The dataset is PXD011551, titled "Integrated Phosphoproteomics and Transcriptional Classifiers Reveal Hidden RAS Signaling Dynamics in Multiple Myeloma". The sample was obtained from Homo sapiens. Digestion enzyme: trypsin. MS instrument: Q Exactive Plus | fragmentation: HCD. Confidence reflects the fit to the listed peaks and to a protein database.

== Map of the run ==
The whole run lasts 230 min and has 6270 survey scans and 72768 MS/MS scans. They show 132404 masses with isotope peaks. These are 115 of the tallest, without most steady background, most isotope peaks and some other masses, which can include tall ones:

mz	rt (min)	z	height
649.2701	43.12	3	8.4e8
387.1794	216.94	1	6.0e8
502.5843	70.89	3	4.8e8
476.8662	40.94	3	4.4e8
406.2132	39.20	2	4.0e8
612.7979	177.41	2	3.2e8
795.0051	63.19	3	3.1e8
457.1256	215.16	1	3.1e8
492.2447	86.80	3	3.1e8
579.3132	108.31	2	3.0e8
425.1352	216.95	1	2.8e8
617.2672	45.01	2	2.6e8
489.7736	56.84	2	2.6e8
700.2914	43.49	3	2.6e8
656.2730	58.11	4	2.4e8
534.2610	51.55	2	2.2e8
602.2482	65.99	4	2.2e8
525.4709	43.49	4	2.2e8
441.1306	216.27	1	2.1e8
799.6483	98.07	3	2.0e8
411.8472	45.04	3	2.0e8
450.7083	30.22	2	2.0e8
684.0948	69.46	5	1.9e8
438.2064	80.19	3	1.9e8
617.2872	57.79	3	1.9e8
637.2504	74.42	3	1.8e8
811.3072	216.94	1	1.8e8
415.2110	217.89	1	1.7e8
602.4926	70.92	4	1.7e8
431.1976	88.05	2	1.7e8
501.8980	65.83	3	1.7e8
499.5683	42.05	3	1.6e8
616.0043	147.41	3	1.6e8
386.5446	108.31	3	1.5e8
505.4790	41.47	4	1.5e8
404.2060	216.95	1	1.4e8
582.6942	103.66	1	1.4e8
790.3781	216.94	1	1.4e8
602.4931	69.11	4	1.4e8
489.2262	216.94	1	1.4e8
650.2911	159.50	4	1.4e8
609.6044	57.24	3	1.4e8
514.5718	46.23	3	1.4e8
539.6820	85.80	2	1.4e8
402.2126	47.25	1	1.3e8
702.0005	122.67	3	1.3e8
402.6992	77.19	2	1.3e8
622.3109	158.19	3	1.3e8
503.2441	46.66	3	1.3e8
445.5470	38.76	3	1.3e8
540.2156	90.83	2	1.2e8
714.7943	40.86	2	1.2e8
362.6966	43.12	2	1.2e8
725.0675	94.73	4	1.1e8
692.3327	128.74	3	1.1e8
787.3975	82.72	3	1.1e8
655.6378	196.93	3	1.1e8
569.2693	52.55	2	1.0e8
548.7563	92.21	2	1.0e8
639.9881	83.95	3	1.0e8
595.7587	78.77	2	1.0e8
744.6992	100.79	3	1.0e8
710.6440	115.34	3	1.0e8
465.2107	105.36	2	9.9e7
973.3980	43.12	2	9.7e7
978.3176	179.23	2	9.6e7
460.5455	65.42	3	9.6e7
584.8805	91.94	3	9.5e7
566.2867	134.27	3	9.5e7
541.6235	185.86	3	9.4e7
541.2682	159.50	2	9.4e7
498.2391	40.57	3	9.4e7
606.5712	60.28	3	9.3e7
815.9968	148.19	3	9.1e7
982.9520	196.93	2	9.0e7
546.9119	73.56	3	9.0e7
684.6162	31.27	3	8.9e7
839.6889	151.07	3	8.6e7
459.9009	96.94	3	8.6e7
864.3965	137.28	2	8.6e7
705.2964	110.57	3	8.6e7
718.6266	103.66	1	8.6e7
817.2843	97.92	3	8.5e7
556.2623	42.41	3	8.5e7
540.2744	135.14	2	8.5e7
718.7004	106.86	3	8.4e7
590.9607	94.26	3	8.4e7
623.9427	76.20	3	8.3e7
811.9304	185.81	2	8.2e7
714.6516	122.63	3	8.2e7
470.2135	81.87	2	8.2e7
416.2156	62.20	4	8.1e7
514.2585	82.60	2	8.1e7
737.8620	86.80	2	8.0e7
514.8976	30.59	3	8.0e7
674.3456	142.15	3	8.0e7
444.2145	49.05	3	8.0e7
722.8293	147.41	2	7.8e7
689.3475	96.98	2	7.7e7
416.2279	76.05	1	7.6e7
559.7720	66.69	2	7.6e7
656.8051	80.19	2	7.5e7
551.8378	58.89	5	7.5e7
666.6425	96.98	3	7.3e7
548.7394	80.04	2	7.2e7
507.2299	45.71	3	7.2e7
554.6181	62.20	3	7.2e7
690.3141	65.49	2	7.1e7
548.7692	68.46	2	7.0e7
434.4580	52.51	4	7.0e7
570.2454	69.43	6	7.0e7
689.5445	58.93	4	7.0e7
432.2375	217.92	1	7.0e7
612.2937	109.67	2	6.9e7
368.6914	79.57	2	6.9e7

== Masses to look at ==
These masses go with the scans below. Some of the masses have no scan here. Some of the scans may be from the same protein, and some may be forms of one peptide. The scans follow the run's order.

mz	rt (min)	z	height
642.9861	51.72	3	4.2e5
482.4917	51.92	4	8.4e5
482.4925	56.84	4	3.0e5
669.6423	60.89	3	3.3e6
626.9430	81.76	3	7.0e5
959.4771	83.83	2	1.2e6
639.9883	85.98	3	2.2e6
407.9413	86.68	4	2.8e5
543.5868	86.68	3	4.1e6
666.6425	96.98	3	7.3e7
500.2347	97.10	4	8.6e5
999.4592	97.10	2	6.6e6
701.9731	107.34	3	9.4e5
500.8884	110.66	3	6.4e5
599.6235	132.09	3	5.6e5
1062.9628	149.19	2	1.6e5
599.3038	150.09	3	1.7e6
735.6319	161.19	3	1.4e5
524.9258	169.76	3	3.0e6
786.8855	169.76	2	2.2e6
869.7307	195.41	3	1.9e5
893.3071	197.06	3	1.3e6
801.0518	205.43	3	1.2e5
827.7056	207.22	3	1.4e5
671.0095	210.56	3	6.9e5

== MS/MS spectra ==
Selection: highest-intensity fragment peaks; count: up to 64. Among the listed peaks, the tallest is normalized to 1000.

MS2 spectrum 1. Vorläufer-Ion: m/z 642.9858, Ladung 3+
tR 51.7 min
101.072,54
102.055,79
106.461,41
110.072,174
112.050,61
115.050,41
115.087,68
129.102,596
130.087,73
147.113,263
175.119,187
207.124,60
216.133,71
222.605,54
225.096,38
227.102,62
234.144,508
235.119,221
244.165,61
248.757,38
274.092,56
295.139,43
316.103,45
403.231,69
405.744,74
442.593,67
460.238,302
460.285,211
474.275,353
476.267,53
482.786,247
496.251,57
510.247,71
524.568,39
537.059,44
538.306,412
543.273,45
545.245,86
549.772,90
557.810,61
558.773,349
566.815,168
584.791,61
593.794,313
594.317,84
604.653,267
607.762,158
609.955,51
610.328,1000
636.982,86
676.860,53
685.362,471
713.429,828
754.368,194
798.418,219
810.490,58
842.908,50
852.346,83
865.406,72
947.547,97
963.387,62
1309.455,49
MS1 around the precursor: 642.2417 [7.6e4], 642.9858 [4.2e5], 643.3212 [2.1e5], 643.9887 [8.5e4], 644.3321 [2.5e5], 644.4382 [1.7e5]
Fragment annotation: y1 +K (147.113); y2 +S (234.144); y4 +PE (460.238); y8 (852.346); y11++ +PHQ (607.762); b6 (713.429); b7 +P (810.490); b7++ (405.744); b8 +H (947.547); b8++ (474.275); b9++ +Q (538.306); b10++ +G (566.815); y1-H2O (129.102); y1-NH3 (130.087); y2-H2O (216.133); y5-H3PO4 (543.273); y8-H3PO4 (754.368); y9-NH3 (963.387); y10-H3PO4++ (510.247); y11-H3PO4++ (558.773); b10-H2O++ (557.810); b13-H3PO4++ (685.362); b15-H3PO4++ (798.418); prec-H3PO4+++ (610.328); prec-H2O+++ (636.982); int. PH-CO (207.124); int. EP (227.102); int. PH (235.119); imm(Q) (101.072); imm(E) (102.055); imm(H) (110.072)
Peptide call: KRVSLEPHQGPGT[+79.9663]PESK
Confidence in the match: firm
Source protein: Nuclear mitotic apparatus protein 1 (NUMA1, Q14980)

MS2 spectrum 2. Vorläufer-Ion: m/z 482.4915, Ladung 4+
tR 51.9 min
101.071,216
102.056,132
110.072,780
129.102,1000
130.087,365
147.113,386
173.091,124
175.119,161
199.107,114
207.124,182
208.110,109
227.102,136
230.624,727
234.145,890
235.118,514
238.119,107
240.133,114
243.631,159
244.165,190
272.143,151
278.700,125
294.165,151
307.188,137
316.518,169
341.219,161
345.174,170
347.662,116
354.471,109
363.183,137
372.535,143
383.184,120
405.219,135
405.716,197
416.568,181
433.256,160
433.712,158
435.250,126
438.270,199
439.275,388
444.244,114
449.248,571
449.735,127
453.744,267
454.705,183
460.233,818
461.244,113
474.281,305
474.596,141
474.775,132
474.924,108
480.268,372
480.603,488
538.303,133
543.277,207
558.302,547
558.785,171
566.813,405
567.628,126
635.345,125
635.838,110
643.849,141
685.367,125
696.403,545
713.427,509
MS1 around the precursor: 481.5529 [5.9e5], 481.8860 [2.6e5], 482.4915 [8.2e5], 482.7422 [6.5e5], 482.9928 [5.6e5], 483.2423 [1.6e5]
Same neutral mass as scan 1, in a different charge state and at about the same time. Recurring here: that scan's b6, b8++, b9++, b10++, y1, y2 and y4.
Fragment annotation: y1 +K (147.113); y2 +S (234.145); y3 +E (363.183); y4 +P (460.233); y4++ (230.624); b6 (713.427); b8++ +PH (474.281); b8+++ (316.518); b9++ +Q (538.303); b10++ +G (566.813); b12++ +PG (643.849); y1-H2O (129.102); y1-NH3 (130.087); y3-H2O (345.174); y3-H2O++ (173.091); y5-H3PO4 (543.277); y5-H3PO4++ (272.143); b6-NH3 (696.403); b10-NH3++ (558.302); b12-NH3++ (635.345); b13-H3PO4++ (685.367); int. EP-CO (199.107); int. PH-CO (207.124); int. EP (227.102); int. PH (235.118); imm(Q) (101.071); imm(E) (102.056); imm(H) (110.072)
Peptide call: KRVSLEPHQGPGT[+79.9663]PESK
Confidence in the match: firm
Source protein: Nuclear mitotic apparatus protein 1 (NUMA1, Q14980)

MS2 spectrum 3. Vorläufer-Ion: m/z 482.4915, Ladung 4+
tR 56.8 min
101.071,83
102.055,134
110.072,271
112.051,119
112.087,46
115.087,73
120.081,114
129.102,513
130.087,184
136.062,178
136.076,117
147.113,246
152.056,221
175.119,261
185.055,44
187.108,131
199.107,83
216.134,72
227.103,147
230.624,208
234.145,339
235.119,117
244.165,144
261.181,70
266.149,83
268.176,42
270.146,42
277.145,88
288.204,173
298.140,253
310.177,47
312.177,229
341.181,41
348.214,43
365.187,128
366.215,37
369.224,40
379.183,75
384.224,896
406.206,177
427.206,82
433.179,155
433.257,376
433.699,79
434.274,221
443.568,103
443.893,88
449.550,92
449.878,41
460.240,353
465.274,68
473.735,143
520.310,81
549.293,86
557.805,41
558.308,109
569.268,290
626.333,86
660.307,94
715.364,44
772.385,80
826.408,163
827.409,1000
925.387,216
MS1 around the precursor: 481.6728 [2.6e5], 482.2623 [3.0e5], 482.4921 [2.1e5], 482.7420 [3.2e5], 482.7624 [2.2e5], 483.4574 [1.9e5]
Same precursor as scan 2, but 5 min later. A modification may sit on another residue here, which would move the fragments between the two sites. Shared peaks include that scan's y1, y2, y4 and y4++.
Fragment annotation: y1 +K (147.113); y2 +S (234.145); y4 +PE (460.240); y4++ (230.624); y7 +PGT (715.364); y8 +G (772.385); y1-H2O (129.102); y1-NH3 (130.087); y2-H2O (216.134); b2-NH3 (268.176); b6-H3PO4++ (348.214); b8-H3PO4++ (465.274); b10-H3PO4++ (557.805); imm(Q) (101.071); imm(E) (102.055); imm(H) (110.072); imm(R-NH3) (112.087)
Peptide call: KRVS[+79.9663]LEPHQGPGTPESK
Confidence in the match: good
Source protein: Nuclear mitotic apparatus protein 1 (NUMA1, Q14980)

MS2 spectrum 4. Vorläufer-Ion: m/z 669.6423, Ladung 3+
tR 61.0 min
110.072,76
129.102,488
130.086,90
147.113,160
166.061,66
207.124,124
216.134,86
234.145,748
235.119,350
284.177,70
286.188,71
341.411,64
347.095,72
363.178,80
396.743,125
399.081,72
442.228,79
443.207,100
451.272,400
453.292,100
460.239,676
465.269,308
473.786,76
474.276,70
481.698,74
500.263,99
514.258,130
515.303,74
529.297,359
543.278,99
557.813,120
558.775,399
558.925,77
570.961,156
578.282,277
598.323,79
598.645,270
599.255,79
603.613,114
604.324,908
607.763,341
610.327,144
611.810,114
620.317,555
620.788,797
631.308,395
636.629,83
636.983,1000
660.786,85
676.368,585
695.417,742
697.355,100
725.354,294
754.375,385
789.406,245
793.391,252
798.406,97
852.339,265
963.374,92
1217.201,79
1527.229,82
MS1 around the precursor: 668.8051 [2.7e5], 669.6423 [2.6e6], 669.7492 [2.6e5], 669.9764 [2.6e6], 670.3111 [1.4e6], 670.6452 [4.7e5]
Against scan 2, this peptide measures about 79.97 Da heavier. Shared peaks include scan 2's y1, y2 and y4. Shifted by that mass, divided by the ion's charge: that scan's b6 to 793.391, b8++ to 514.258, b9++ to 578.282.
Fragment annotation: y1 +K (147.113); y2 +S (234.145); y4 +PE (460.239); y8 (852.339); y11++ +PHQ (607.763); b6 (793.391); b8++ +PH (514.258); b9++ +Q (578.282); y1-H2O (129.102); y1-NH3 (130.086); y2-H2O (216.134); y4-H2O (442.228); y4-NH3 (443.207); y5-H3PO4 (543.278); y7-H3PO4 (697.355); y8-H3PO4 (754.375); y9-NH3 (963.374); y9-H2O++ (481.698); y11-H3PO4++ (558.775); y11-NH3++ (599.255); b4-H3PO4 (453.292); b6-H3PO4 (695.417); b7-H3PO4++ (396.743); b8-H3PO4++ (465.269); b9-H3PO4++ (529.297); b10-H3PO4++ (557.813); b13-H3PO4++ (725.354); prec-H3PO4+++ (636.983); int. PH-CO (207.124); int. PH (235.119); int. PHQ (363.178); imm(H) (110.072)
Peptide call: KRVS[+79.9663]LEPHQGPGT[+79.9663]PESK
Confidence in the match: firm
Source protein: Nuclear mitotic apparatus protein 1 (NUMA1, Q14980)

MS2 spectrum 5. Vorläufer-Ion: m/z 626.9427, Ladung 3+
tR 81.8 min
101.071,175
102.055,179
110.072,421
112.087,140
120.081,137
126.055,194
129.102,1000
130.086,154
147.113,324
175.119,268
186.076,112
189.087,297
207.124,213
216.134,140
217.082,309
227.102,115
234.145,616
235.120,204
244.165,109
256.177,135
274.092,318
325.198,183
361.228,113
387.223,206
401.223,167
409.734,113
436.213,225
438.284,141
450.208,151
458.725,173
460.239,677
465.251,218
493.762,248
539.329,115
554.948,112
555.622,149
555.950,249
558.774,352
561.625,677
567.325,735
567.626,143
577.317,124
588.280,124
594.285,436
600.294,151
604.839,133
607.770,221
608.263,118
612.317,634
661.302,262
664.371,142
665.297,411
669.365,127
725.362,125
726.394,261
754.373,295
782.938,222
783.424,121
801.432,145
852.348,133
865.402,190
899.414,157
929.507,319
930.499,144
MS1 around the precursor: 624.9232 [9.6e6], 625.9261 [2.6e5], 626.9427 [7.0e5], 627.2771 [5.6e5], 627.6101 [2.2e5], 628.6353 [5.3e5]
Compared with scan 1, the neutral mass is about 48.13 Da lighter. Recurring here: scan 1's y1, y2, y4, y8 and y11++. Shifted by that mass, divided by the ion's charge: that scan's b6 to 665.297 (b5 here), b8 to 899.414 (b7 here), b8++ to 450.208 (b7++ here).
Fragment annotation: y1 +K (147.113); y2 +S (234.145); y4 +PE (460.239); y8 (852.348); y11++ +PHQ (607.770); b2 +RV (256.177); b5 +S[+79.9663]LE (665.297); b7 +PH (899.414); b7++ (450.208); y1-H2O (129.102); y1-NH3 (130.086); y2-H2O (216.134); y6-H3PO4 (600.294); y8-H3PO4 (754.373); y11-H3PO4++ (558.774); b2-NH3++ (120.081); b3-H3PO4 (325.198); b4-H3PO4 (438.284); b5-H3PO4 (567.325); b6-H3PO4 (664.371); b7-H3PO4 (801.432); b7-H3PO4++ (401.223); b8-H3PO4++ (465.251); b9-H3PO4++ (493.762); b12-H3PO4++ (661.302); prec-H3PO4+++ (594.285); int. ES-CO (189.087); int. PH-CO (207.124); int. ES (217.082); int. EP (227.102); int. PH (235.120); imm(Q) (101.071); imm(E) (102.055); imm(H) (110.072); imm(R-NH3) (112.087)
Peptide call: RVS[+79.9663]LEPHQGPGT[+79.9663]PESK
Confidence in the match: firm
Source protein: Nuclear mitotic apparatus protein 1 (NUMA1, Q14980)

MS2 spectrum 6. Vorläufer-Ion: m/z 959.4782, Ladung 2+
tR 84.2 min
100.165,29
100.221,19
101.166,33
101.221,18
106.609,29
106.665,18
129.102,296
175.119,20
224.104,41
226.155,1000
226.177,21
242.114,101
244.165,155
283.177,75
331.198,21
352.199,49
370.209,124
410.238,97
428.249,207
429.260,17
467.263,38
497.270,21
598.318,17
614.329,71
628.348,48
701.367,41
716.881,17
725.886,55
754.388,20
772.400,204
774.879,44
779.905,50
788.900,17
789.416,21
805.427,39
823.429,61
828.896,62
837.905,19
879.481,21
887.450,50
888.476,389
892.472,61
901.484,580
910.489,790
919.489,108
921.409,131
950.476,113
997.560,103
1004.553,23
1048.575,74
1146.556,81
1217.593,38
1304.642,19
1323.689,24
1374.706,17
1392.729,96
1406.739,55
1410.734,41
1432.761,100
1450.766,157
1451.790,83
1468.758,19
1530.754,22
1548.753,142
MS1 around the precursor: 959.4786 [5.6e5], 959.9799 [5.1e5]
Fragment annotation: y2 +PK (244.165); y3 +S (331.198); y4 +P (428.249); y8 (921.409); y10 +PK (1146.556); y11 +A (1217.593); y12 +S (1304.642); y14 +PF (1548.753); y14++ (774.879); y16++ +PK (887.450); b3 +SGP (242.114); b4 +K (370.209); b5 +P (467.263); b6 +F (614.329); b7 +S (701.367); b8 +A (772.400); b10 +PK (997.560); b13 +PQT (1323.689); b16++ +S[+79.9663]PS (837.905); y1-H2O (129.102); y2-H2O (226.155); y4-H2O (410.238); y5-H3PO4 (497.270); y6-H3PO4 (598.318); y8-H3PO4 (823.429); y10-H3PO4 (1048.575); y14-H3PO4 (1450.766); y14-H2O (1530.754); y14-H3PO4++ (725.886); b3-H2O (224.104); b4-H2O (352.199); b8-H2O (754.388); b14-H3PO4 (1392.729); b16-H3PO4++ (788.900); b16-H2O++ (828.896); prec-H3PO4++ (910.489); prec-H2O++ (950.476); int. GPK (283.177); int. PKPFSA (628.348)
Peptide call: SGPKPFSAPKPQTS[+79.9663]PSPK
Confidence in the match: firm
Source protein: Adenylyl cyclase-associated protein 1 (CAP1, Q01518)

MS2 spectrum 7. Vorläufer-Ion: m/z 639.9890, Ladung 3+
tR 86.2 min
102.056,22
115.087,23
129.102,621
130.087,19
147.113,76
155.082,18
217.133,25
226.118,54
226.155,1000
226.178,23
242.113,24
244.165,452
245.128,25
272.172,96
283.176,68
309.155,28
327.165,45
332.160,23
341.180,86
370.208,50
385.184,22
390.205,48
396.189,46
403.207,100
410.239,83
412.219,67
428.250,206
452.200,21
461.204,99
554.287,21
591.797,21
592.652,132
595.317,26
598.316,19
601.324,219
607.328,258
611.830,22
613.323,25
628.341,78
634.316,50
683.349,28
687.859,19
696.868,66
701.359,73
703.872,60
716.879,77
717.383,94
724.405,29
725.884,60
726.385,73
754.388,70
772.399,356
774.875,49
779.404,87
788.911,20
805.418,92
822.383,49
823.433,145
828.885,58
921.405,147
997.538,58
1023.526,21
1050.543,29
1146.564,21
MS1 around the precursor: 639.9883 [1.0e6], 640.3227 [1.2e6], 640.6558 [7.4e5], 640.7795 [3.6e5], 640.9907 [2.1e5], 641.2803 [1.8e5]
The same neutral mass as scan 6, at another charge, but 2 min later. Recurring here: that scan's b7, b8, b10, y2, y4, y8, y10 and y14++.
Fragment annotation: y1 +K (147.113); y2 +P (244.165); y4 +PS (428.250); y8 (921.405); y8++ (461.204); y10 +PK (1146.564); y14++ (774.875); b3 +SGP (242.113); b4 +K (370.208); b7 +PFS (701.359); b8 +A (772.399); b10 +PK (997.538); b12++ +PQ (611.830); y1-H2O (129.102); y1-NH3 (130.087); y2-H2O (226.155); y4-H2O (410.239); y6-H3PO4 (598.316); y7-H3PO4 (726.385); y8-H3PO4 (823.433); y8-H3PO4++ (412.219); y8-H2O++ (452.200); y14-H3PO4++ (725.884); b7-H2O (683.349); b8-H2O (754.388); b14-H3PO4++ (696.868); b16-H3PO4++ (788.911); b16-H2O++ (828.885); prec-H3PO4+++ (607.328); prec-NH3+++ (634.316); int. GP (155.082); int. PF-CO (217.133); int. PQ (226.118); int. PF (245.128); int. GPK (283.176); int. PQT-H2O (309.155); int. PQT (327.165); int. PFS (332.160); int. PKPFSA (628.341)
Peptide call: SGPKPFSAPKPQTS[+79.9663]PSPK
Confidence in the match: good
Alternatives: SGPKPFSAPKPQT[+79.9663]SPSPK, speculative
Source protein: Adenylyl cyclase-associated protein 1 (CAP1, Q01518)

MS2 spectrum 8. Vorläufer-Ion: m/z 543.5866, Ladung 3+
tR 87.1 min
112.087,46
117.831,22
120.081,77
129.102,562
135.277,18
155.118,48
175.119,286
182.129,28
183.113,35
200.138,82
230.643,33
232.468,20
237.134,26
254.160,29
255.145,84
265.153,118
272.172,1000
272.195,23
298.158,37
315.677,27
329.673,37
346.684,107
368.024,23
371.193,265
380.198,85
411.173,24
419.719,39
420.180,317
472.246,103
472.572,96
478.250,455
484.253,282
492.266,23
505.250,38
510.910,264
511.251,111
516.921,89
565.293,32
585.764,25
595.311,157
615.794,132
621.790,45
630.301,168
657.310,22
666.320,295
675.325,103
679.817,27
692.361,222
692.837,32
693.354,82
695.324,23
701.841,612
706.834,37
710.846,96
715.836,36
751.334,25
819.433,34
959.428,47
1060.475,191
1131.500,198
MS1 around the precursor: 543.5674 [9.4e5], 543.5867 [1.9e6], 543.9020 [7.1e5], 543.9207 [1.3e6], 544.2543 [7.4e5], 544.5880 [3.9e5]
Fragment annotation: y1 +R (175.119); y2 +P (272.172); b2 +KA (200.138); b6 (695.324); y2-H2O (254.160); y2-NH3 (255.145); y8-H3PO4++ (492.266); y10-H3PO4++ (615.794); y11-H3PO4++ (666.320); y12-H3PO4++ (701.841); b2-H2O (182.129); b2-NH3 (183.113); b4-NH3 (371.193); b11-H3PO4++ (630.301); imm(R-NH3) (112.087); imm(F) (120.081)
Peptide call: KATSC[+57.0215]FPRPMT[+79.9663]PR
Confidence in the match: firm
Source protein: Nuclear mitotic apparatus protein 1 (NUMA1, Q14980)

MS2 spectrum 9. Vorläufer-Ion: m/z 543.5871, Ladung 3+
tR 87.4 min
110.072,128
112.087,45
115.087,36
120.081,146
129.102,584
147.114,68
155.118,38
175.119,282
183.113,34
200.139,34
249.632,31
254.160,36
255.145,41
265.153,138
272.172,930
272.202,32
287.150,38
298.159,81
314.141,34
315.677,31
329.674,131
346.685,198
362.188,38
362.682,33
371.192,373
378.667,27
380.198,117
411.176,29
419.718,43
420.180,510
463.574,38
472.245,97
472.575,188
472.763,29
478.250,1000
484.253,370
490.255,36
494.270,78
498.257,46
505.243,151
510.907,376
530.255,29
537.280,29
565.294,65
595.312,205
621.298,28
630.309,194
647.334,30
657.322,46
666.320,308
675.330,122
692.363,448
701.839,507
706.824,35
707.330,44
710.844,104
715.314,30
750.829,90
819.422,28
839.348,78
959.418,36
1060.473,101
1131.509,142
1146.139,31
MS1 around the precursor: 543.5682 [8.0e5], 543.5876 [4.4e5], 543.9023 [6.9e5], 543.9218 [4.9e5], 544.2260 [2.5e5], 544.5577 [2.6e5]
Fragment annotation: y1 +R (175.119); y2 +P (272.172); y11++ (715.314); y12++ +A (750.829); b2 +KA (200.139); y2-H2O (254.160); y2-NH3 (255.145); y11-H3PO4++ (666.320); y12-H3PO4++ (701.839); b2-NH3 (183.113); b4-NH3 (371.192); b11-H3PO4++ (630.309); imm(R-NH3) (112.087); imm(F) (120.081)
Peptide call: KATSC[+57.0215]FPRPMT[+79.9663]PR
Confidence in the match: tentative
Alternatives: KAT[+79.9663]SC[+57.0215]FPRPMTPR, speculative; KATS[+79.9663]C[+57.0215]FPRPMTPR, speculative
Source protein: Nuclear mitotic apparatus protein 1 (NUMA1, Q14980)

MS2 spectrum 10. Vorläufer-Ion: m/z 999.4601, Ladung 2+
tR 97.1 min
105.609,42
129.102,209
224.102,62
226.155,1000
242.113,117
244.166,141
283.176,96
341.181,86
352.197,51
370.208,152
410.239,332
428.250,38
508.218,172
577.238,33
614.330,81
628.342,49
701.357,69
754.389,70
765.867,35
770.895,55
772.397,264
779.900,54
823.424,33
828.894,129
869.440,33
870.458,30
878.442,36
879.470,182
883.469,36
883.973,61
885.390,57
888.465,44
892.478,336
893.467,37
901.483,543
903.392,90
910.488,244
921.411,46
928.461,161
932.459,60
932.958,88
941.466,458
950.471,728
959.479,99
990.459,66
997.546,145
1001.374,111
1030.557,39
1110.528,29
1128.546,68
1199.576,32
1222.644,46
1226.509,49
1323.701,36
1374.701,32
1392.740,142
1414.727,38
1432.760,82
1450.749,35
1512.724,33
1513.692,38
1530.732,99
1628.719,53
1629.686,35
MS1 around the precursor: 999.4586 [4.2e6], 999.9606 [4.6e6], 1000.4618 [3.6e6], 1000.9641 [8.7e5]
Compared with scan 7, this peptide measures about 79.96 Da heavier. The peaks in common include that scan's b3, b4, b7, b8, b10 and y2. Moved by the same mass: scan 7's y4 to 508.218, y8 to 1001.374, y10 to 1226.509.
Fragment annotation: y2 +PK (244.166); y4 +PS[+79.9663] (508.218); y8 (1001.374); y10 +PK (1226.509); y14 (1628.719); b3 +SGP (242.113); b4 +K (370.208); b6 +PF (614.330); b7 +S (701.357); b8 +A (772.397); b9 +P (869.440); b10 +K (997.546); b12 +PQ (1222.644); b13 +T (1323.701); y1-H2O (129.102); y2-H2O (226.155); y4-H3PO4 (410.239); y5-H3PO4 (577.238); y8-H3PO4 (903.392); y10-H3PO4 (1128.546); y11-H3PO4 (1199.576); y14-H3PO4 (1530.732); y14-H3PO4++ (765.867); y16-H3PO4++ (878.442); b3-H2O (224.102); b4-H2O (352.197); b8-H2O (754.389); b14-H3PO4 (1392.740); b16-H3PO4++ (828.894); prec-H3PO4++ (950.471); prec-H2O++ (990.459); int. GPK (283.176); int. PKPFSA (628.342)
Peptide call: SGPKPFSAPKPQTS[+79.9663]PS[+79.9663]PK
Confidence in the match: firm
Source protein: Adenylyl cyclase-associated protein 1 (CAP1, Q01518)

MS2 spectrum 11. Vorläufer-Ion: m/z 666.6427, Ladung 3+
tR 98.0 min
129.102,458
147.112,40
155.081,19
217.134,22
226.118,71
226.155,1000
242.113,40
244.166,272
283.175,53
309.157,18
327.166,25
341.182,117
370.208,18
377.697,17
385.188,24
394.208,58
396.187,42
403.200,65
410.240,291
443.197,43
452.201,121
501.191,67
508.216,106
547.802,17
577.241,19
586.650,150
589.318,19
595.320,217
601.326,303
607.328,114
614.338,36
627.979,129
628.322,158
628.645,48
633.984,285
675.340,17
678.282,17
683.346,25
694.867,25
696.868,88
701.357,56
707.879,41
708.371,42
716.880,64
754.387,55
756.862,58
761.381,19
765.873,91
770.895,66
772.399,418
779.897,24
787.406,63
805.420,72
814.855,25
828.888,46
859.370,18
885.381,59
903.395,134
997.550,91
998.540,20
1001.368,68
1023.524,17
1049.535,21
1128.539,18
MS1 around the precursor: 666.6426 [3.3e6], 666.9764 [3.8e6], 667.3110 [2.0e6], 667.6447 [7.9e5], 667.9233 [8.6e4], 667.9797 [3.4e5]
The same neutral mass as scan 10, at another charge. Recurring here: that scan's b4, b6, b7, b8, b10, y2, y4 and y8.
Fragment annotation: y1 +K (147.112); y2 +P (244.166); y4 +PS[+79.9663] (508.216); y8 (1001.368); y8++ (501.191); y14++ (814.855); b3 +SGP (242.113); b4 +K (370.208); b6 +PF (614.338); b7 +S (701.357); b8 +A (772.399); b10 +PK (997.550); b11++ +P (547.802); y1-H2O (129.102); y2-H2O (226.155); y4-H3PO4 (410.240); y5-H3PO4 (577.241); y6-H3PO4 (678.282); y8-H3PO4 (903.395); y8-H3PO4++ (452.201); y10-H3PO4 (1128.539); y14-H3PO4++ (765.873); b7-H2O (683.346); b8-H2O (754.387); b8-H2O++ (377.697); b14-H3PO4++ (696.868); b16-H3PO4++ (828.888); prec-H3PO4+++ (633.984); int. GPK (283.175); int. PQT-H2O (309.157); int. PQT (327.166)
Peptide call: SGPKPFSAPKPQTS[+79.9663]PS[+79.9663]PK
Confidence in the match: good
Source protein: Adenylyl cyclase-associated protein 1 (CAP1, Q01518)

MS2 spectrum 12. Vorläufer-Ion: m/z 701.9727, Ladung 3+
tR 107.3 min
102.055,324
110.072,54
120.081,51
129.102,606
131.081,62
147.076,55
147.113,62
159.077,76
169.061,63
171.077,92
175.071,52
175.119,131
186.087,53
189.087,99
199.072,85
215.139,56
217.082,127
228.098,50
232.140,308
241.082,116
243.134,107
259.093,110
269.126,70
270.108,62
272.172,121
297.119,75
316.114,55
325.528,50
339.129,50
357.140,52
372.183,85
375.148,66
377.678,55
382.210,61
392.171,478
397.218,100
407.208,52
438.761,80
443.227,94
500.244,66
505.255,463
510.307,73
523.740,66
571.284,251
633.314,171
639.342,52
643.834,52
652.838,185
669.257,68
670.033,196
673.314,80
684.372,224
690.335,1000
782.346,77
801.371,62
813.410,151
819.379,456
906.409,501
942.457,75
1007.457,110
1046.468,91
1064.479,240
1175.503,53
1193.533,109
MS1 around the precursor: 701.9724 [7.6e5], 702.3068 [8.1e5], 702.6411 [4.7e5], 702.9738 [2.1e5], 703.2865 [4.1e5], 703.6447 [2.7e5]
Fragment annotation: y1 +R (175.119); y2 +G (232.140); y3 +C[+57.0215] (392.171); y4 +L (505.255); y5 +Q (633.314); y6 +G (690.335); y7 +E (819.379); y8 +S (906.409); y9 +T (1007.457); y10 +G (1064.479); b2 +SS (175.071); b7 (669.257); b8 +L (782.346); y3-NH3 (375.148); y6-NH3 (673.314); y7-H2O (801.371); y10-H2O (1046.468); y10-H2O++ (523.740); y11-H2O (1175.503); b4-H3PO4 (372.183); b5-H3PO4 (443.227); b6-H3PO4 (500.244); b7-H3PO4 (571.284); b8-H3PO4 (684.372); b9-H3PO4 (813.410); b9-H3PO4++ (407.208); b10-H3PO4 (942.457); a2 (147.076); int. GT-CO (131.081); int. GT (159.077); int. TS-H2O (171.077); int. GQ (186.087); int. TS (189.087); int. SE-H2O (199.072); int. LE-CO (215.139); int. SE (217.082); int. EE-H2O (241.082); int. LE (243.134); int. EE (259.093); int. EEG (316.114); imm(E) (102.055)
Peptide call: SSKS[+79.9663]AGALEEGTSEGQLC[+57.0215]GR
Confidence in the match: fair
Alternatives: SS[+79.9663]KSAGALEEGTSEGQLC[+57.0215]GR, speculative; S[+79.9663]SKSAGALEEGTSEGQLC[+57.0215]GR, speculative
Source protein: Armadillo repeat-containing protein 10 (ARMC10, Q8N2F6)

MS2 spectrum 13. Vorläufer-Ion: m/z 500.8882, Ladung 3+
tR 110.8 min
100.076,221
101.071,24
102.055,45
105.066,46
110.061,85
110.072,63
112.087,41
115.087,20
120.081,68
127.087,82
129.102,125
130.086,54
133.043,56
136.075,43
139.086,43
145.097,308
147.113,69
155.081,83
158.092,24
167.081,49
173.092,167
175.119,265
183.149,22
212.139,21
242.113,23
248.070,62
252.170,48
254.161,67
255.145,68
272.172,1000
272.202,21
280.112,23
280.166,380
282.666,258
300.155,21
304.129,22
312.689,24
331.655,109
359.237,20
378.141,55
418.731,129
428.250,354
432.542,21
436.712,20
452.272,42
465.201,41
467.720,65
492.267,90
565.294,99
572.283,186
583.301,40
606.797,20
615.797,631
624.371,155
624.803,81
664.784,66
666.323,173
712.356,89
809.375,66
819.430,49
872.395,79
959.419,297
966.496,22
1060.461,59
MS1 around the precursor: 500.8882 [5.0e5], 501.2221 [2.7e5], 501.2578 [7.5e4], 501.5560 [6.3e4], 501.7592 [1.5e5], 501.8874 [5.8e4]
Fragment annotation: y1 +R (175.119); y2 +P (272.172); y7++ (467.720); y10++ +SC[+57.0215]F (664.784); b2 +AT (173.092); y1-NH3 (158.092); y2-H2O (254.161); y2-NH3 (255.145); y5-H3PO4 (583.301); y7-H3PO4++ (418.731); y8-H3PO4++ (492.267); y9-H3PO4++ (572.283); y10-H3PO4++ (615.797); y11-H3PO4++ (666.323); b2-H2O (155.081); b3-H2O (242.113); a2 (145.097); int. SC[+57.0215] (248.070); imm(R-NH3) (112.087); imm(F) (120.081); imm(C(cam)) (133.043)
Peptide call: ATSC[+57.0215]FPRPMT[+79.9663]PR
Confidence in the match: firm
Source protein: Nuclear mitotic apparatus protein 1 (NUMA1, Q14980)

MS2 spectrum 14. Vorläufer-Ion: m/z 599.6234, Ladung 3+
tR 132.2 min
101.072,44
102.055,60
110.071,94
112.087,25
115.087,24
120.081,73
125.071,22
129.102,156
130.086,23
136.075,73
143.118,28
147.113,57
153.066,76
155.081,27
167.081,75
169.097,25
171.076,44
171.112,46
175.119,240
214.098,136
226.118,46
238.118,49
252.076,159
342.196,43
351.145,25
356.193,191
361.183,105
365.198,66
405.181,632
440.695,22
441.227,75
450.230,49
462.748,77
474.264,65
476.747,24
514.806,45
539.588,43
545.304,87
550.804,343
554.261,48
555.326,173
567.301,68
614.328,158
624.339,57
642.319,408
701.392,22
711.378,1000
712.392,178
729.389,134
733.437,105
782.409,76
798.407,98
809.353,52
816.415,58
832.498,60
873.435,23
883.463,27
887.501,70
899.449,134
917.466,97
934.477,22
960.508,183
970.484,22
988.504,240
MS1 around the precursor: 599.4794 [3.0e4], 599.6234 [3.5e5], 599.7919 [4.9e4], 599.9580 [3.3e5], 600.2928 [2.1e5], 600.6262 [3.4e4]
Fragment annotation: y1 +R (175.119); y3 +GE (361.183); y4 +L (474.264); y5 +A (545.304); y7 +PS[+79.9663] (809.353); y7++ (405.181); y8++ +A (440.695); b5 (555.326); b7 +SS (729.389); b7++ (365.198); b8 +S (816.415); b9 +T (917.466); b10 +A (988.504); y6-H3PO4 (614.328); y8-H3PO4 (782.409); y9-H3PO4 (883.463); b7-H2O (711.378); b7-H2O++ (356.193); b8-H2O (798.407); b9-H2O (899.449); b9-H2O++ (450.230); a7 (701.392); a10 (960.508); int. GL-CO (143.118); int. AP (169.097); int. GL (171.112); imm(E) (102.055); imm(R-NH3) (112.087)
Peptide call: LRGLDSSSTAPS[+79.9663]ALGER
Confidence in the match: firm
Source protein: Period circadian protein homolog 1 (PER1, O15534)

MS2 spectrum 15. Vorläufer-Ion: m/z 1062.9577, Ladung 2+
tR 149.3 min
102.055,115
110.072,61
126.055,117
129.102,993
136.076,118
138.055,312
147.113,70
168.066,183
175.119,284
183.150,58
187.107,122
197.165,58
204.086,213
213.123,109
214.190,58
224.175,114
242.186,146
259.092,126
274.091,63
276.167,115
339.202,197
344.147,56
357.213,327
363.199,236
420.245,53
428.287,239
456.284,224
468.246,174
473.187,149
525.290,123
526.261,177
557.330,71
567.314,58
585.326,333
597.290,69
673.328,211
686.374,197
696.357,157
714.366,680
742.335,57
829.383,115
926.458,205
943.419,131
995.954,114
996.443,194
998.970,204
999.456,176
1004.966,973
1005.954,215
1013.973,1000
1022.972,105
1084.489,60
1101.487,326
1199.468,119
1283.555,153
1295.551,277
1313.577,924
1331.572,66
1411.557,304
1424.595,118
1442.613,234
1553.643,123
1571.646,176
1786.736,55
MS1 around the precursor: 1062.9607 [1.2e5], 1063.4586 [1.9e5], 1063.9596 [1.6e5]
Fragment annotation: y1 +R (175.119); y2 +T (276.167); y3 +S (363.199); y4 +Y (526.261); y5 +F (673.328); y10 (1199.468); y12 +PD (1411.557); b2 +KL (242.186); b3 +D (357.213); b4 +V (456.284); b5 +E (585.326); b6 +E (714.366); b8 +PD (926.458); y7-H3PO4 (829.383); y8-H3PO4 (943.419); y10-H3PO4 (1101.487); y12-H3PO4 (1313.577); y13-H3PO4 (1442.613); y14-H3PO4 (1571.646); b2-H2O (224.175); b3-H2O (339.202); b5-H2O (567.314); b6-H2O (696.357); b9-NH3 (996.443); a2 (214.190); a4 (428.287); a5 (557.330); a6 (686.374); prec-H3PO4++ (1013.973); int. EE (259.092); int. DVE (344.147); int. DVEE (473.187); imm(E) (102.055); imm(Y) (136.076)
Peptide call: KLDVEEPDSANSS[+79.9663]FYSTR
Confidence in the match: fair
Alternatives: KLDVEEPDSANS[+79.9663]SFYSTR, speculative
Source protein: Nuclear mitotic apparatus protein 1 (NUMA1, Q14980)

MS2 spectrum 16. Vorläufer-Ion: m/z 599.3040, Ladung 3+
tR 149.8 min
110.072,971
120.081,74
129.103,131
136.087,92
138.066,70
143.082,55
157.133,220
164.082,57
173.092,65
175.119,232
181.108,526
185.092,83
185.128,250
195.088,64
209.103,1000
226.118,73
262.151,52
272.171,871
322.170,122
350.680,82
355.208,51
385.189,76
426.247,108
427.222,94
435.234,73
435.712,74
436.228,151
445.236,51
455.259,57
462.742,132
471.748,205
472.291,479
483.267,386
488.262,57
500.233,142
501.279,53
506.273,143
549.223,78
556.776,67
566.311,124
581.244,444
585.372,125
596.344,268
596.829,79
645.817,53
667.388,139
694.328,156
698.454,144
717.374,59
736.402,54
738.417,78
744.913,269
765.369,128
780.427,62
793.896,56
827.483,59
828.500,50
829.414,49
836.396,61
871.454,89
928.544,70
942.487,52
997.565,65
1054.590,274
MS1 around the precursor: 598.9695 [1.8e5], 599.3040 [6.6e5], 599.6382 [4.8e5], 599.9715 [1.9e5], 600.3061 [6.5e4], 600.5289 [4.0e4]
Fragment annotation: y1 +R (175.119); y2 +P (272.171); y5 +GAT[+79.9663] (581.244); y6 +I (694.328); y7 +A (765.369); y8 +A (836.396); b2 +IA (185.128); b5 +TTT (488.262); b8 +ASA (717.374); y3-H3PO4 (355.208); y4-H3PO4 (426.247); y5-H3PO4 (483.267); y6-H3PO4 (596.344); y7-H3PO4 (667.388); y8-H3PO4 (738.417); y14-H2O++ (645.817); b10-H2O (871.454); b11-H2O (942.487); a2 (157.133)
Peptide call: IATTTASAATAAAIGAT[+79.9663]PR
Confidence in the match: firm
Source protein: Nuclear mitotic apparatus protein 1 (NUMA1, Q14980)
Apparently also in the isolation window: HAPSLHGS[+79.9663]TELLPLSR (3+, m/z 598.97): b2 (209.103); y2 (262.151); y4 (472.291); b5 (506.273); y5 (585.372); y6 (698.454); y8 (928.544)

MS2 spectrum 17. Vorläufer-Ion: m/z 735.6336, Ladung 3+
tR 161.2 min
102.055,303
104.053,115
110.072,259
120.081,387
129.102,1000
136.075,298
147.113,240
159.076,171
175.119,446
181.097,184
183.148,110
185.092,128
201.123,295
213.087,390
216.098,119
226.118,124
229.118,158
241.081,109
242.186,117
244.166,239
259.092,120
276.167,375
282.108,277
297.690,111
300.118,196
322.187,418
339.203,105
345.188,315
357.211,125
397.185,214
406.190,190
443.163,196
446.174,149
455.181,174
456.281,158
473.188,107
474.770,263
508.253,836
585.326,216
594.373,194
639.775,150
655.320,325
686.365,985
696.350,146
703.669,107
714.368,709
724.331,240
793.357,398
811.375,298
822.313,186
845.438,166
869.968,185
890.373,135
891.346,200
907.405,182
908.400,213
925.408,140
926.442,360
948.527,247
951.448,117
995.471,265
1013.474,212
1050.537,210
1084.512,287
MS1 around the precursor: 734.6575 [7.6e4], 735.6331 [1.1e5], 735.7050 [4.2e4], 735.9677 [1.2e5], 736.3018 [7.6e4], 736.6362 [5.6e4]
Fragment annotation: y1 +R (175.119); y2 +T (276.167); y3 +S[+79.9663] (443.163); b2 +KL (242.186); b3 +D (357.211); b4 +V (456.281); b5 +E (585.326); b6 +E (714.368); b8 +PD (926.442); b9 +S (1013.474); b10 +A (1084.512); y3-H3PO4 (345.188); y4-H3PO4 (508.253); y5-H3PO4 (655.320); y6-H3PO4 (822.313); y7-H3PO4++ (455.181); b3-H2O (339.203); b6-H2O (696.350); b9-H2O (995.471); int. PDS-H2O (282.108); int. PDS (300.118); int. DVEE (473.188); imm(E) (102.055); imm(F) (120.081); imm(Y) (136.075)
Peptide call: KLDVEEPDSANSS[+79.9663]FYS[+79.9663]TR
Confidence in the match: good
Alternatives: KLDVEEPDSANS[+79.9663]SFYS[+79.9663]TR, speculative
Source protein: Nuclear mitotic apparatus protein 1 (NUMA1, Q14980)

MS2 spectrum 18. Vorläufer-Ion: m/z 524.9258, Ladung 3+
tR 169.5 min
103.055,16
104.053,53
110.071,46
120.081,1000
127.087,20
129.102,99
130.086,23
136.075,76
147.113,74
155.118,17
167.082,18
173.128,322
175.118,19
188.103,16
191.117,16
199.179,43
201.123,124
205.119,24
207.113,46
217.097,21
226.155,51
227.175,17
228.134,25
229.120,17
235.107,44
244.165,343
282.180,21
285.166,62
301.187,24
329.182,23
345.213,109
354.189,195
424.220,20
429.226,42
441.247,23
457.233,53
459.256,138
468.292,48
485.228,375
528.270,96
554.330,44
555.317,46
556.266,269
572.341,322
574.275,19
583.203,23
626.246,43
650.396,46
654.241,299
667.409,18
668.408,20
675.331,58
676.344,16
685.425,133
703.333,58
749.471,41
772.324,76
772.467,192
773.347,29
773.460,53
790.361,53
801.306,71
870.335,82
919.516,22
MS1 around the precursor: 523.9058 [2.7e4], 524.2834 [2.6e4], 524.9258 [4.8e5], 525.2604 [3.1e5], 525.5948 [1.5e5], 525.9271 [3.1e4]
Fragment annotation: y1 +K (147.113); y2 +P (244.165); y3 +T (345.213); y4 +N (459.256); y5 +L (572.341); y6 +I (685.425); y7 +S (772.467); y8 +F (919.516); b2 +RQ (285.166); b4 +S[+79.9663]M (583.203); b5 +A (654.241); b6 +F (801.306); y1-H2O (129.102); y1-NH3 (130.086); y2-H2O (226.155); y4-H2O (441.247); y5-H2O (554.330); y5-NH3 (555.317); y6-H2O (667.409); b3-H3PO4 (354.189); b4-H3PO4 (485.228); b5-H3PO4 (556.266); b6-H3PO4 (703.333); b7-H3PO4 (790.361); b7-H2O (870.335); a5 (626.246); int. SI-CO (173.128); int. IL-CO (199.179); int. SI (201.123); int. FS-CO (207.113); int. FS-H2O (217.097); int. IL (227.175); int. LN (228.134); int. FS (235.107); int. LNT (329.182); imm(M) (104.053); imm(F) (120.081)
Peptide call: RQS[+79.9663]MAFSILNTPK
Confidence in the match: firm
Source protein: Nuclear mitotic apparatus protein 1 (NUMA1, Q14980)

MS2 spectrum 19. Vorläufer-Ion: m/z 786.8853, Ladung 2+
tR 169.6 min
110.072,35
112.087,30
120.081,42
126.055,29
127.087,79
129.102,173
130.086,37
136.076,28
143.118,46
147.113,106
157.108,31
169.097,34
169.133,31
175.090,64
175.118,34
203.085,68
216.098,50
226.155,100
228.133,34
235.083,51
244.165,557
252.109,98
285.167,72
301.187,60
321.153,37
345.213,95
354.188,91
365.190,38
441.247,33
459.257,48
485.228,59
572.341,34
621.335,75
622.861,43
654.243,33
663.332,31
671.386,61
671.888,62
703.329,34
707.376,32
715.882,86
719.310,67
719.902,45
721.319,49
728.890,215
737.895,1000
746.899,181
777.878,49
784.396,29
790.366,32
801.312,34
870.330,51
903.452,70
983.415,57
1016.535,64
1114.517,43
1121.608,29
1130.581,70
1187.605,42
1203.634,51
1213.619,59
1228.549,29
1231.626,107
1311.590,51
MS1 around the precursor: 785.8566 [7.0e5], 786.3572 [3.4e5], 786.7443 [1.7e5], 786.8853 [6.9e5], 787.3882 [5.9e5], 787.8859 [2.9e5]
Same neutral mass as scan 18, at another charge and at about the same time. Recurring here: that scan's b2, b5, b6, y1, y2, y3, y4 and y5.
Fragment annotation: y1 +K (147.113); y2 +P (244.165); y3 +T (345.213); y4 +N (459.257); y5 +L (572.341); y10 (1121.608); b2 +RQ (285.167); b5 +S[+79.9663]MA (654.243); b6 +F (801.312); b9 +SIL (1114.517); b10 +N (1228.549); y1-H2O (129.102); y1-NH3 (130.086); y2-H2O (226.155); y4-H2O (441.247); b3-H3PO4 (354.188); b4-H3PO4 (485.228); b6-H3PO4 (703.329); b7-H3PO4 (790.366); b7-H2O (870.330); b8-H3PO4 (903.452); b8-H2O (983.415); b9-H3PO4 (1016.535); b10-H3PO4 (1130.581); b11-H3PO4 (1231.626); b11-H2O (1311.590); prec-H3PO4++ (737.895); prec-H2O++ (777.878); int. MA-CO (175.090); int. MA (203.085); int. NT (216.098); int. LN (228.133); imm(R-NH3) (112.087); imm(F) (120.081)
Peptide call: RQS[+79.9663]MAFSILNTPK
Confidence in the match: firm
Source protein: Nuclear mitotic apparatus protein 1 (NUMA1, Q14980)

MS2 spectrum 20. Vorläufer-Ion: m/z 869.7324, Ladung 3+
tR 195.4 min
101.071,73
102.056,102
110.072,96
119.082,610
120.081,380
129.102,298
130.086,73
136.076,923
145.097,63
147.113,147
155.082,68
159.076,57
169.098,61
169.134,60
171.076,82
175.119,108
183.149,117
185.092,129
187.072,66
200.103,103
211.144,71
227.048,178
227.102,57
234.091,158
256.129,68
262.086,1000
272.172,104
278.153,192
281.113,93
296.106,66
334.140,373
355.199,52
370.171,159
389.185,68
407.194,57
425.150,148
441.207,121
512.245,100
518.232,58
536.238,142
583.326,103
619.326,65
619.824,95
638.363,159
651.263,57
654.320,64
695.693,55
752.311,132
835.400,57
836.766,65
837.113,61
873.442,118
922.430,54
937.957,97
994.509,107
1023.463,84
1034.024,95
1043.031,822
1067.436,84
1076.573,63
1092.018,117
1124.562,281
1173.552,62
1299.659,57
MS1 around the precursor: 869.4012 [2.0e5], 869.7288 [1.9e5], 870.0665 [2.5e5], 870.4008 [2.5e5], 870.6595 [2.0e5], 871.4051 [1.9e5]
Fragment annotation: y1 +K (147.113); y2 +M (278.153); y3 +E (407.194); y4 +E (536.238); y5 +D (651.263); y6 +T (752.311); y9 +GTI (1023.463); y16++ (922.430); y19++ +PLE (1092.018); y20++ +Y (1173.552); b2 +TC[+57.0215] (262.086); b3 +Y (425.150); y1-H2O (129.102); y1-NH3 (130.086); y3-H2O (389.185); y4-H2O (518.232); y16-H3PO4++ (873.442); y17-H3PO4++ (937.957); y18-H3PO4++ (994.509); y19-H3PO4++ (1043.031); y20-H3PO4++ (1124.562); a2 (234.091); int. GT (159.076); int. PL-CO (183.149); int. PS (185.092); int. PL (211.144); imm(E) (102.056); imm(Y) (136.076)
Peptide call: TC[+57.0215]YPLESRPSLS[+79.9663]LGTITDEEMK
Confidence in the match: tentative
Alternatives: TC[+57.0215]YPLESRPS[+79.9663]LSLGTITDEEMK, speculative; TC[+57.0215]YPLES[+79.9663]RPSLSLGTITDEEMK, speculative
Source protein: Nuclear mitotic apparatus protein 1 (NUMA1, Q14980)

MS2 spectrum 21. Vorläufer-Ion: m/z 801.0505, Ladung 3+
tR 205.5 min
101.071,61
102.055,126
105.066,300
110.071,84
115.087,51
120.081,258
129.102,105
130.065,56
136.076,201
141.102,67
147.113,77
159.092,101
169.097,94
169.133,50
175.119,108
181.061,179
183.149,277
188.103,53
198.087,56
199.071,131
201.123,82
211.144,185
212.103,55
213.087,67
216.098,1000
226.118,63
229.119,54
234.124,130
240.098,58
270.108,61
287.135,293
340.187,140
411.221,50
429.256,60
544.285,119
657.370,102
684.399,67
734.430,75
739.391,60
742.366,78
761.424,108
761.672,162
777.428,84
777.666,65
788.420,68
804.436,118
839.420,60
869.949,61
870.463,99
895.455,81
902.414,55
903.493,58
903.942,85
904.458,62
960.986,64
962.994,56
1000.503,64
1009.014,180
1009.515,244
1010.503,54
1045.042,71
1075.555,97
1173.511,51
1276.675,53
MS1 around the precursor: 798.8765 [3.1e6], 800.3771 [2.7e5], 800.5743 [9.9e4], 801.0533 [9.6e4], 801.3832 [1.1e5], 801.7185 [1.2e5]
Fragment annotation: y1 +K (147.113); y7 (902.414); b2 +SQ (216.098); b3 +A (287.135); y1-H2O (129.102); y4-H3PO4 (429.256); y5-H3PO4 (544.285); y6-H3PO4 (657.370); y7-H3PO4 (804.436); y10-H3PO4 (1075.555); y16-H3PO4++ (839.420); y17-H3PO4++ (903.942); y19-H3PO4++ (1009.014); b2-H2O (198.087); b2-NH3 (199.071); b3-NH3 (270.108); b9-H2O (895.455); a2 (188.103); int. AP-CO (141.102); int. AP (169.097); int. PL-CO (183.149); int. SL (201.123); int. PL (211.144); int. LD (229.119); int. PLE (340.187); int. APLE (411.221); imm(Q) (101.071); imm(E) (102.055); imm(F) (120.081); y19-H3PO4++ iso1 (1009.515)
Peptide call: SQAPLESSLDSLGDVFLDS[+79.9663]GRK
Confidence in the match: firm
Source protein: Nuclear mitotic apparatus protein 1 (NUMA1, Q14980)

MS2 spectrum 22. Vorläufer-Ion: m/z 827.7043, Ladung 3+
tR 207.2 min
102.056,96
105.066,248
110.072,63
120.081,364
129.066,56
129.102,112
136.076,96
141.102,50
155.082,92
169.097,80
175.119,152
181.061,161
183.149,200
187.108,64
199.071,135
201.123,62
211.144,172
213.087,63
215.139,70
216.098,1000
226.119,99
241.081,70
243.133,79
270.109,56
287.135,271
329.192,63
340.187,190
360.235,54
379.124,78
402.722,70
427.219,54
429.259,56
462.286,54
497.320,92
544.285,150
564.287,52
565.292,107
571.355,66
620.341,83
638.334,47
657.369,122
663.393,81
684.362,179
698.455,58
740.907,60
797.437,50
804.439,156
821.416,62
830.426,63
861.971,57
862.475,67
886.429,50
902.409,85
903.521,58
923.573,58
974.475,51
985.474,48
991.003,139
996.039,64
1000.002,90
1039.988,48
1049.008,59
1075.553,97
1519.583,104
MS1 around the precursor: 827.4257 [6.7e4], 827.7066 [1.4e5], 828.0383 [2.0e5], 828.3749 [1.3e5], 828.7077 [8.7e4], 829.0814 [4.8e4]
Fragment annotation: y3 +GRK (360.235); y7 (902.409); b2 +SQ (216.098); b3 +A (287.135); y1-H2O (129.102); y4-H3PO4 (429.259); y5-H3PO4 (544.285); y6-H3PO4 (657.369); y6-H3PO4++ (329.192); y7-H3PO4 (804.439); y7-H3PO4++ (402.722); y8-H3PO4 (903.521); y10-H3PO4 (1075.553); y12-H3PO4++ (638.334); y19-H3PO4++ (1049.008); b2-NH3 (199.071); b3-NH3 (270.109); int. AP-CO (141.102); int. AP (169.097); int. PL-CO (183.149); int. SL (201.123); int. PL (211.144); int. LE-CO (215.139); int. LE (243.133); int. PLE (340.187); imm(E) (102.056); imm(F) (120.081)
Peptide call: SQAPLES[+79.9663]SLDSLGDVFLDS[+79.9663]GRK
Confidence in the match: tentative
Alternatives: SQAPLESS[+79.9663]LDSLGDVFLDS[+79.9663]GRK, speculative; SQAPLESSLDS[+79.9663]LGDVFLDS[+79.9663]GRK, speculative
Source protein: Nuclear mitotic apparatus protein 1 (NUMA1, Q14980)

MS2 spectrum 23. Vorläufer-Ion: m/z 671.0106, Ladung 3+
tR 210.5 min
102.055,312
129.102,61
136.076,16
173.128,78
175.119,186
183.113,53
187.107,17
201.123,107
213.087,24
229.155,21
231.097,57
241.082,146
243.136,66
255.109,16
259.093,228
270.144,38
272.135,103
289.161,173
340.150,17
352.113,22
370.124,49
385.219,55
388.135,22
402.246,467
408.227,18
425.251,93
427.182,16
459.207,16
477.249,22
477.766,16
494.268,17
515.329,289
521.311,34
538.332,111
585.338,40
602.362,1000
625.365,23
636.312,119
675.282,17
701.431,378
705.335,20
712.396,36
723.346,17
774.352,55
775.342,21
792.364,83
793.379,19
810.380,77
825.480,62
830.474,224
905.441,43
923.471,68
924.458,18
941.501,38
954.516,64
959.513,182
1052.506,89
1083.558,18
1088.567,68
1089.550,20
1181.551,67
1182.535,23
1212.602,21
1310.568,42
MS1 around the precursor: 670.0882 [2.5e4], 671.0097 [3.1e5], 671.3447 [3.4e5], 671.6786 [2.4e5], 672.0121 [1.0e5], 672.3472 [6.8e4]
Fragment annotation: y1 +R (175.119); y2 +N (289.161); y3 +L (402.246); y4 +I (515.329); y5 +S (602.362); y6 +V (701.431); y7 +E (830.474); y8 +E (959.513); y9 +E (1088.567); b5 (636.312); b6 +S (723.346); b7 +S (810.380); b8 +L (923.471); b9 +E (1052.506); b10 +E (1181.551); b11 +E (1310.568); b12++ +V (705.335); y2-NH3 (272.135); y3-NH3 (385.219); y5-NH3 (585.338); y8-H2O (941.501); b4-H3PO4 (425.251); b5-H3PO4 (538.332); b6-H3PO4 (625.365); b7-H3PO4 (712.396); b7-H2O (792.364); b8-H3PO4 (825.480); b8-H2O (905.441); b9-H3PO4 (954.516); b9-H3PO4++ (477.766); b10-H3PO4 (1083.558); b11-H3PO4 (1212.602); int. IS-CO (173.128); int. IS-H2O (183.113); int. VS (187.107); int. IS (201.123); int. EE-CO (231.097); int. EE-H2O (241.082); int. EE (259.093); int. EEE-H2O (370.124); int. EEE (388.135); int. SLEE (459.207); imm(E) (102.055)
Peptide call: KNS[+79.9663]LISSLEEEVSILNR
Confidence in the match: firm
Source protein: Nuclear mitotic apparatus protein 1 (NUMA1, Q14980)

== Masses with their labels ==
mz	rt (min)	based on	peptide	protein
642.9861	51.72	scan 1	KRVSLEPHQGPGT[+79.9663]PESK	NUMA1
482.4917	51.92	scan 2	KRVSLEPHQGPGT[+79.9663]PESK	NUMA1
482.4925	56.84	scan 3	KRVS[+79.9663]LEPHQGPGTPESK	NUMA1
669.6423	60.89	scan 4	KRVS[+79.9663]LEPHQGPGT[+79.9663]PESK	NUMA1
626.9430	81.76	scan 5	RVS[+79.9663]LEPHQGPGT[+79.9663]PESK	NUMA1
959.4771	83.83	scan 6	SGPKPFSAPKPQTS[+79.9663]PSPK	CAP1
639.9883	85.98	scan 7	SGPKPFSAPKPQTS[+79.9663]PSPK (site uncertain)	CAP1
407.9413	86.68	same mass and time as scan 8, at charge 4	KATSC[+57.0215]FPRPMT[+79.9663]PR	NUMA1
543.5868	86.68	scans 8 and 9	KATSC[+57.0215]FPRPMT[+79.9663]PR	NUMA1
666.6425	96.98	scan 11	SGPKPFSAPKPQTS[+79.9663]PS[+79.9663]PK	CAP1
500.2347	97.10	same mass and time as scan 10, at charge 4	SGPKPFSAPKPQTS[+79.9663]PS[+79.9663]PK	CAP1
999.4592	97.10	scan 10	SGPKPFSAPKPQTS[+79.9663]PS[+79.9663]PK	CAP1
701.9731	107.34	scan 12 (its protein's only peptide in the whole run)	SSKS[+79.9663]AGALEEGTSEGQLC[+57.0215]GR (site uncertain)	ARMC10 (rests on one peptide)
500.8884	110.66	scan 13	ATSC[+57.0215]FPRPMT[+79.9663]PR	NUMA1
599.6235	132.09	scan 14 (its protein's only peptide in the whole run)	LRGLDSSSTAPS[+79.9663]ALGER	PER1 (rests on one peptide)
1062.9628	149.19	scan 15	KLDVEEPDSANSS[+79.9663]FYSTR (site uncertain)	NUMA1
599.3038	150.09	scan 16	IATTTASAATAAAIGAT[+79.9663]PR	NUMA1
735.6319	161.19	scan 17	KLDVEEPDSANSS[+79.9663]FYS[+79.9663]TR (site uncertain)	NUMA1
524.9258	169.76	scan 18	RQS[+79.9663]MAFSILNTPK	NUMA1
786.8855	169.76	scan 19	RQS[+79.9663]MAFSILNTPK	NUMA1
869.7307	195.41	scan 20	TC[+57.0215]YPLESRPSLS[+79.9663]LGTITDEEMK (site uncertain)	NUMA1
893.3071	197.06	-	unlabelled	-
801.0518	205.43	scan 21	SQAPLESSLDSLGDVFLDS[+79.9663]GRK	NUMA1
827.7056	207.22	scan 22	SQAPLES[+79.9663]SLDSLGDVFLDS[+79.9663]GRK (site uncertain)	NUMA1
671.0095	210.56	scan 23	KNS[+79.9663]LISSLEEEVSILNR	NUMA1

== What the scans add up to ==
- Scans 1, 2, 3, 4, 5, 8, 9, 13, 15, 16, 17, 18, 19, 20, 21, 22 and 23: 10 peptides of Nuclear mitotic apparatus protein 1 (NUMA1, Q14980). These scans cover residues 1223-1239, 1782-1803, 1822-1839, 1936-1957, 1988-2017, 2045-2057 and 2090-2108 of its 2115 residues.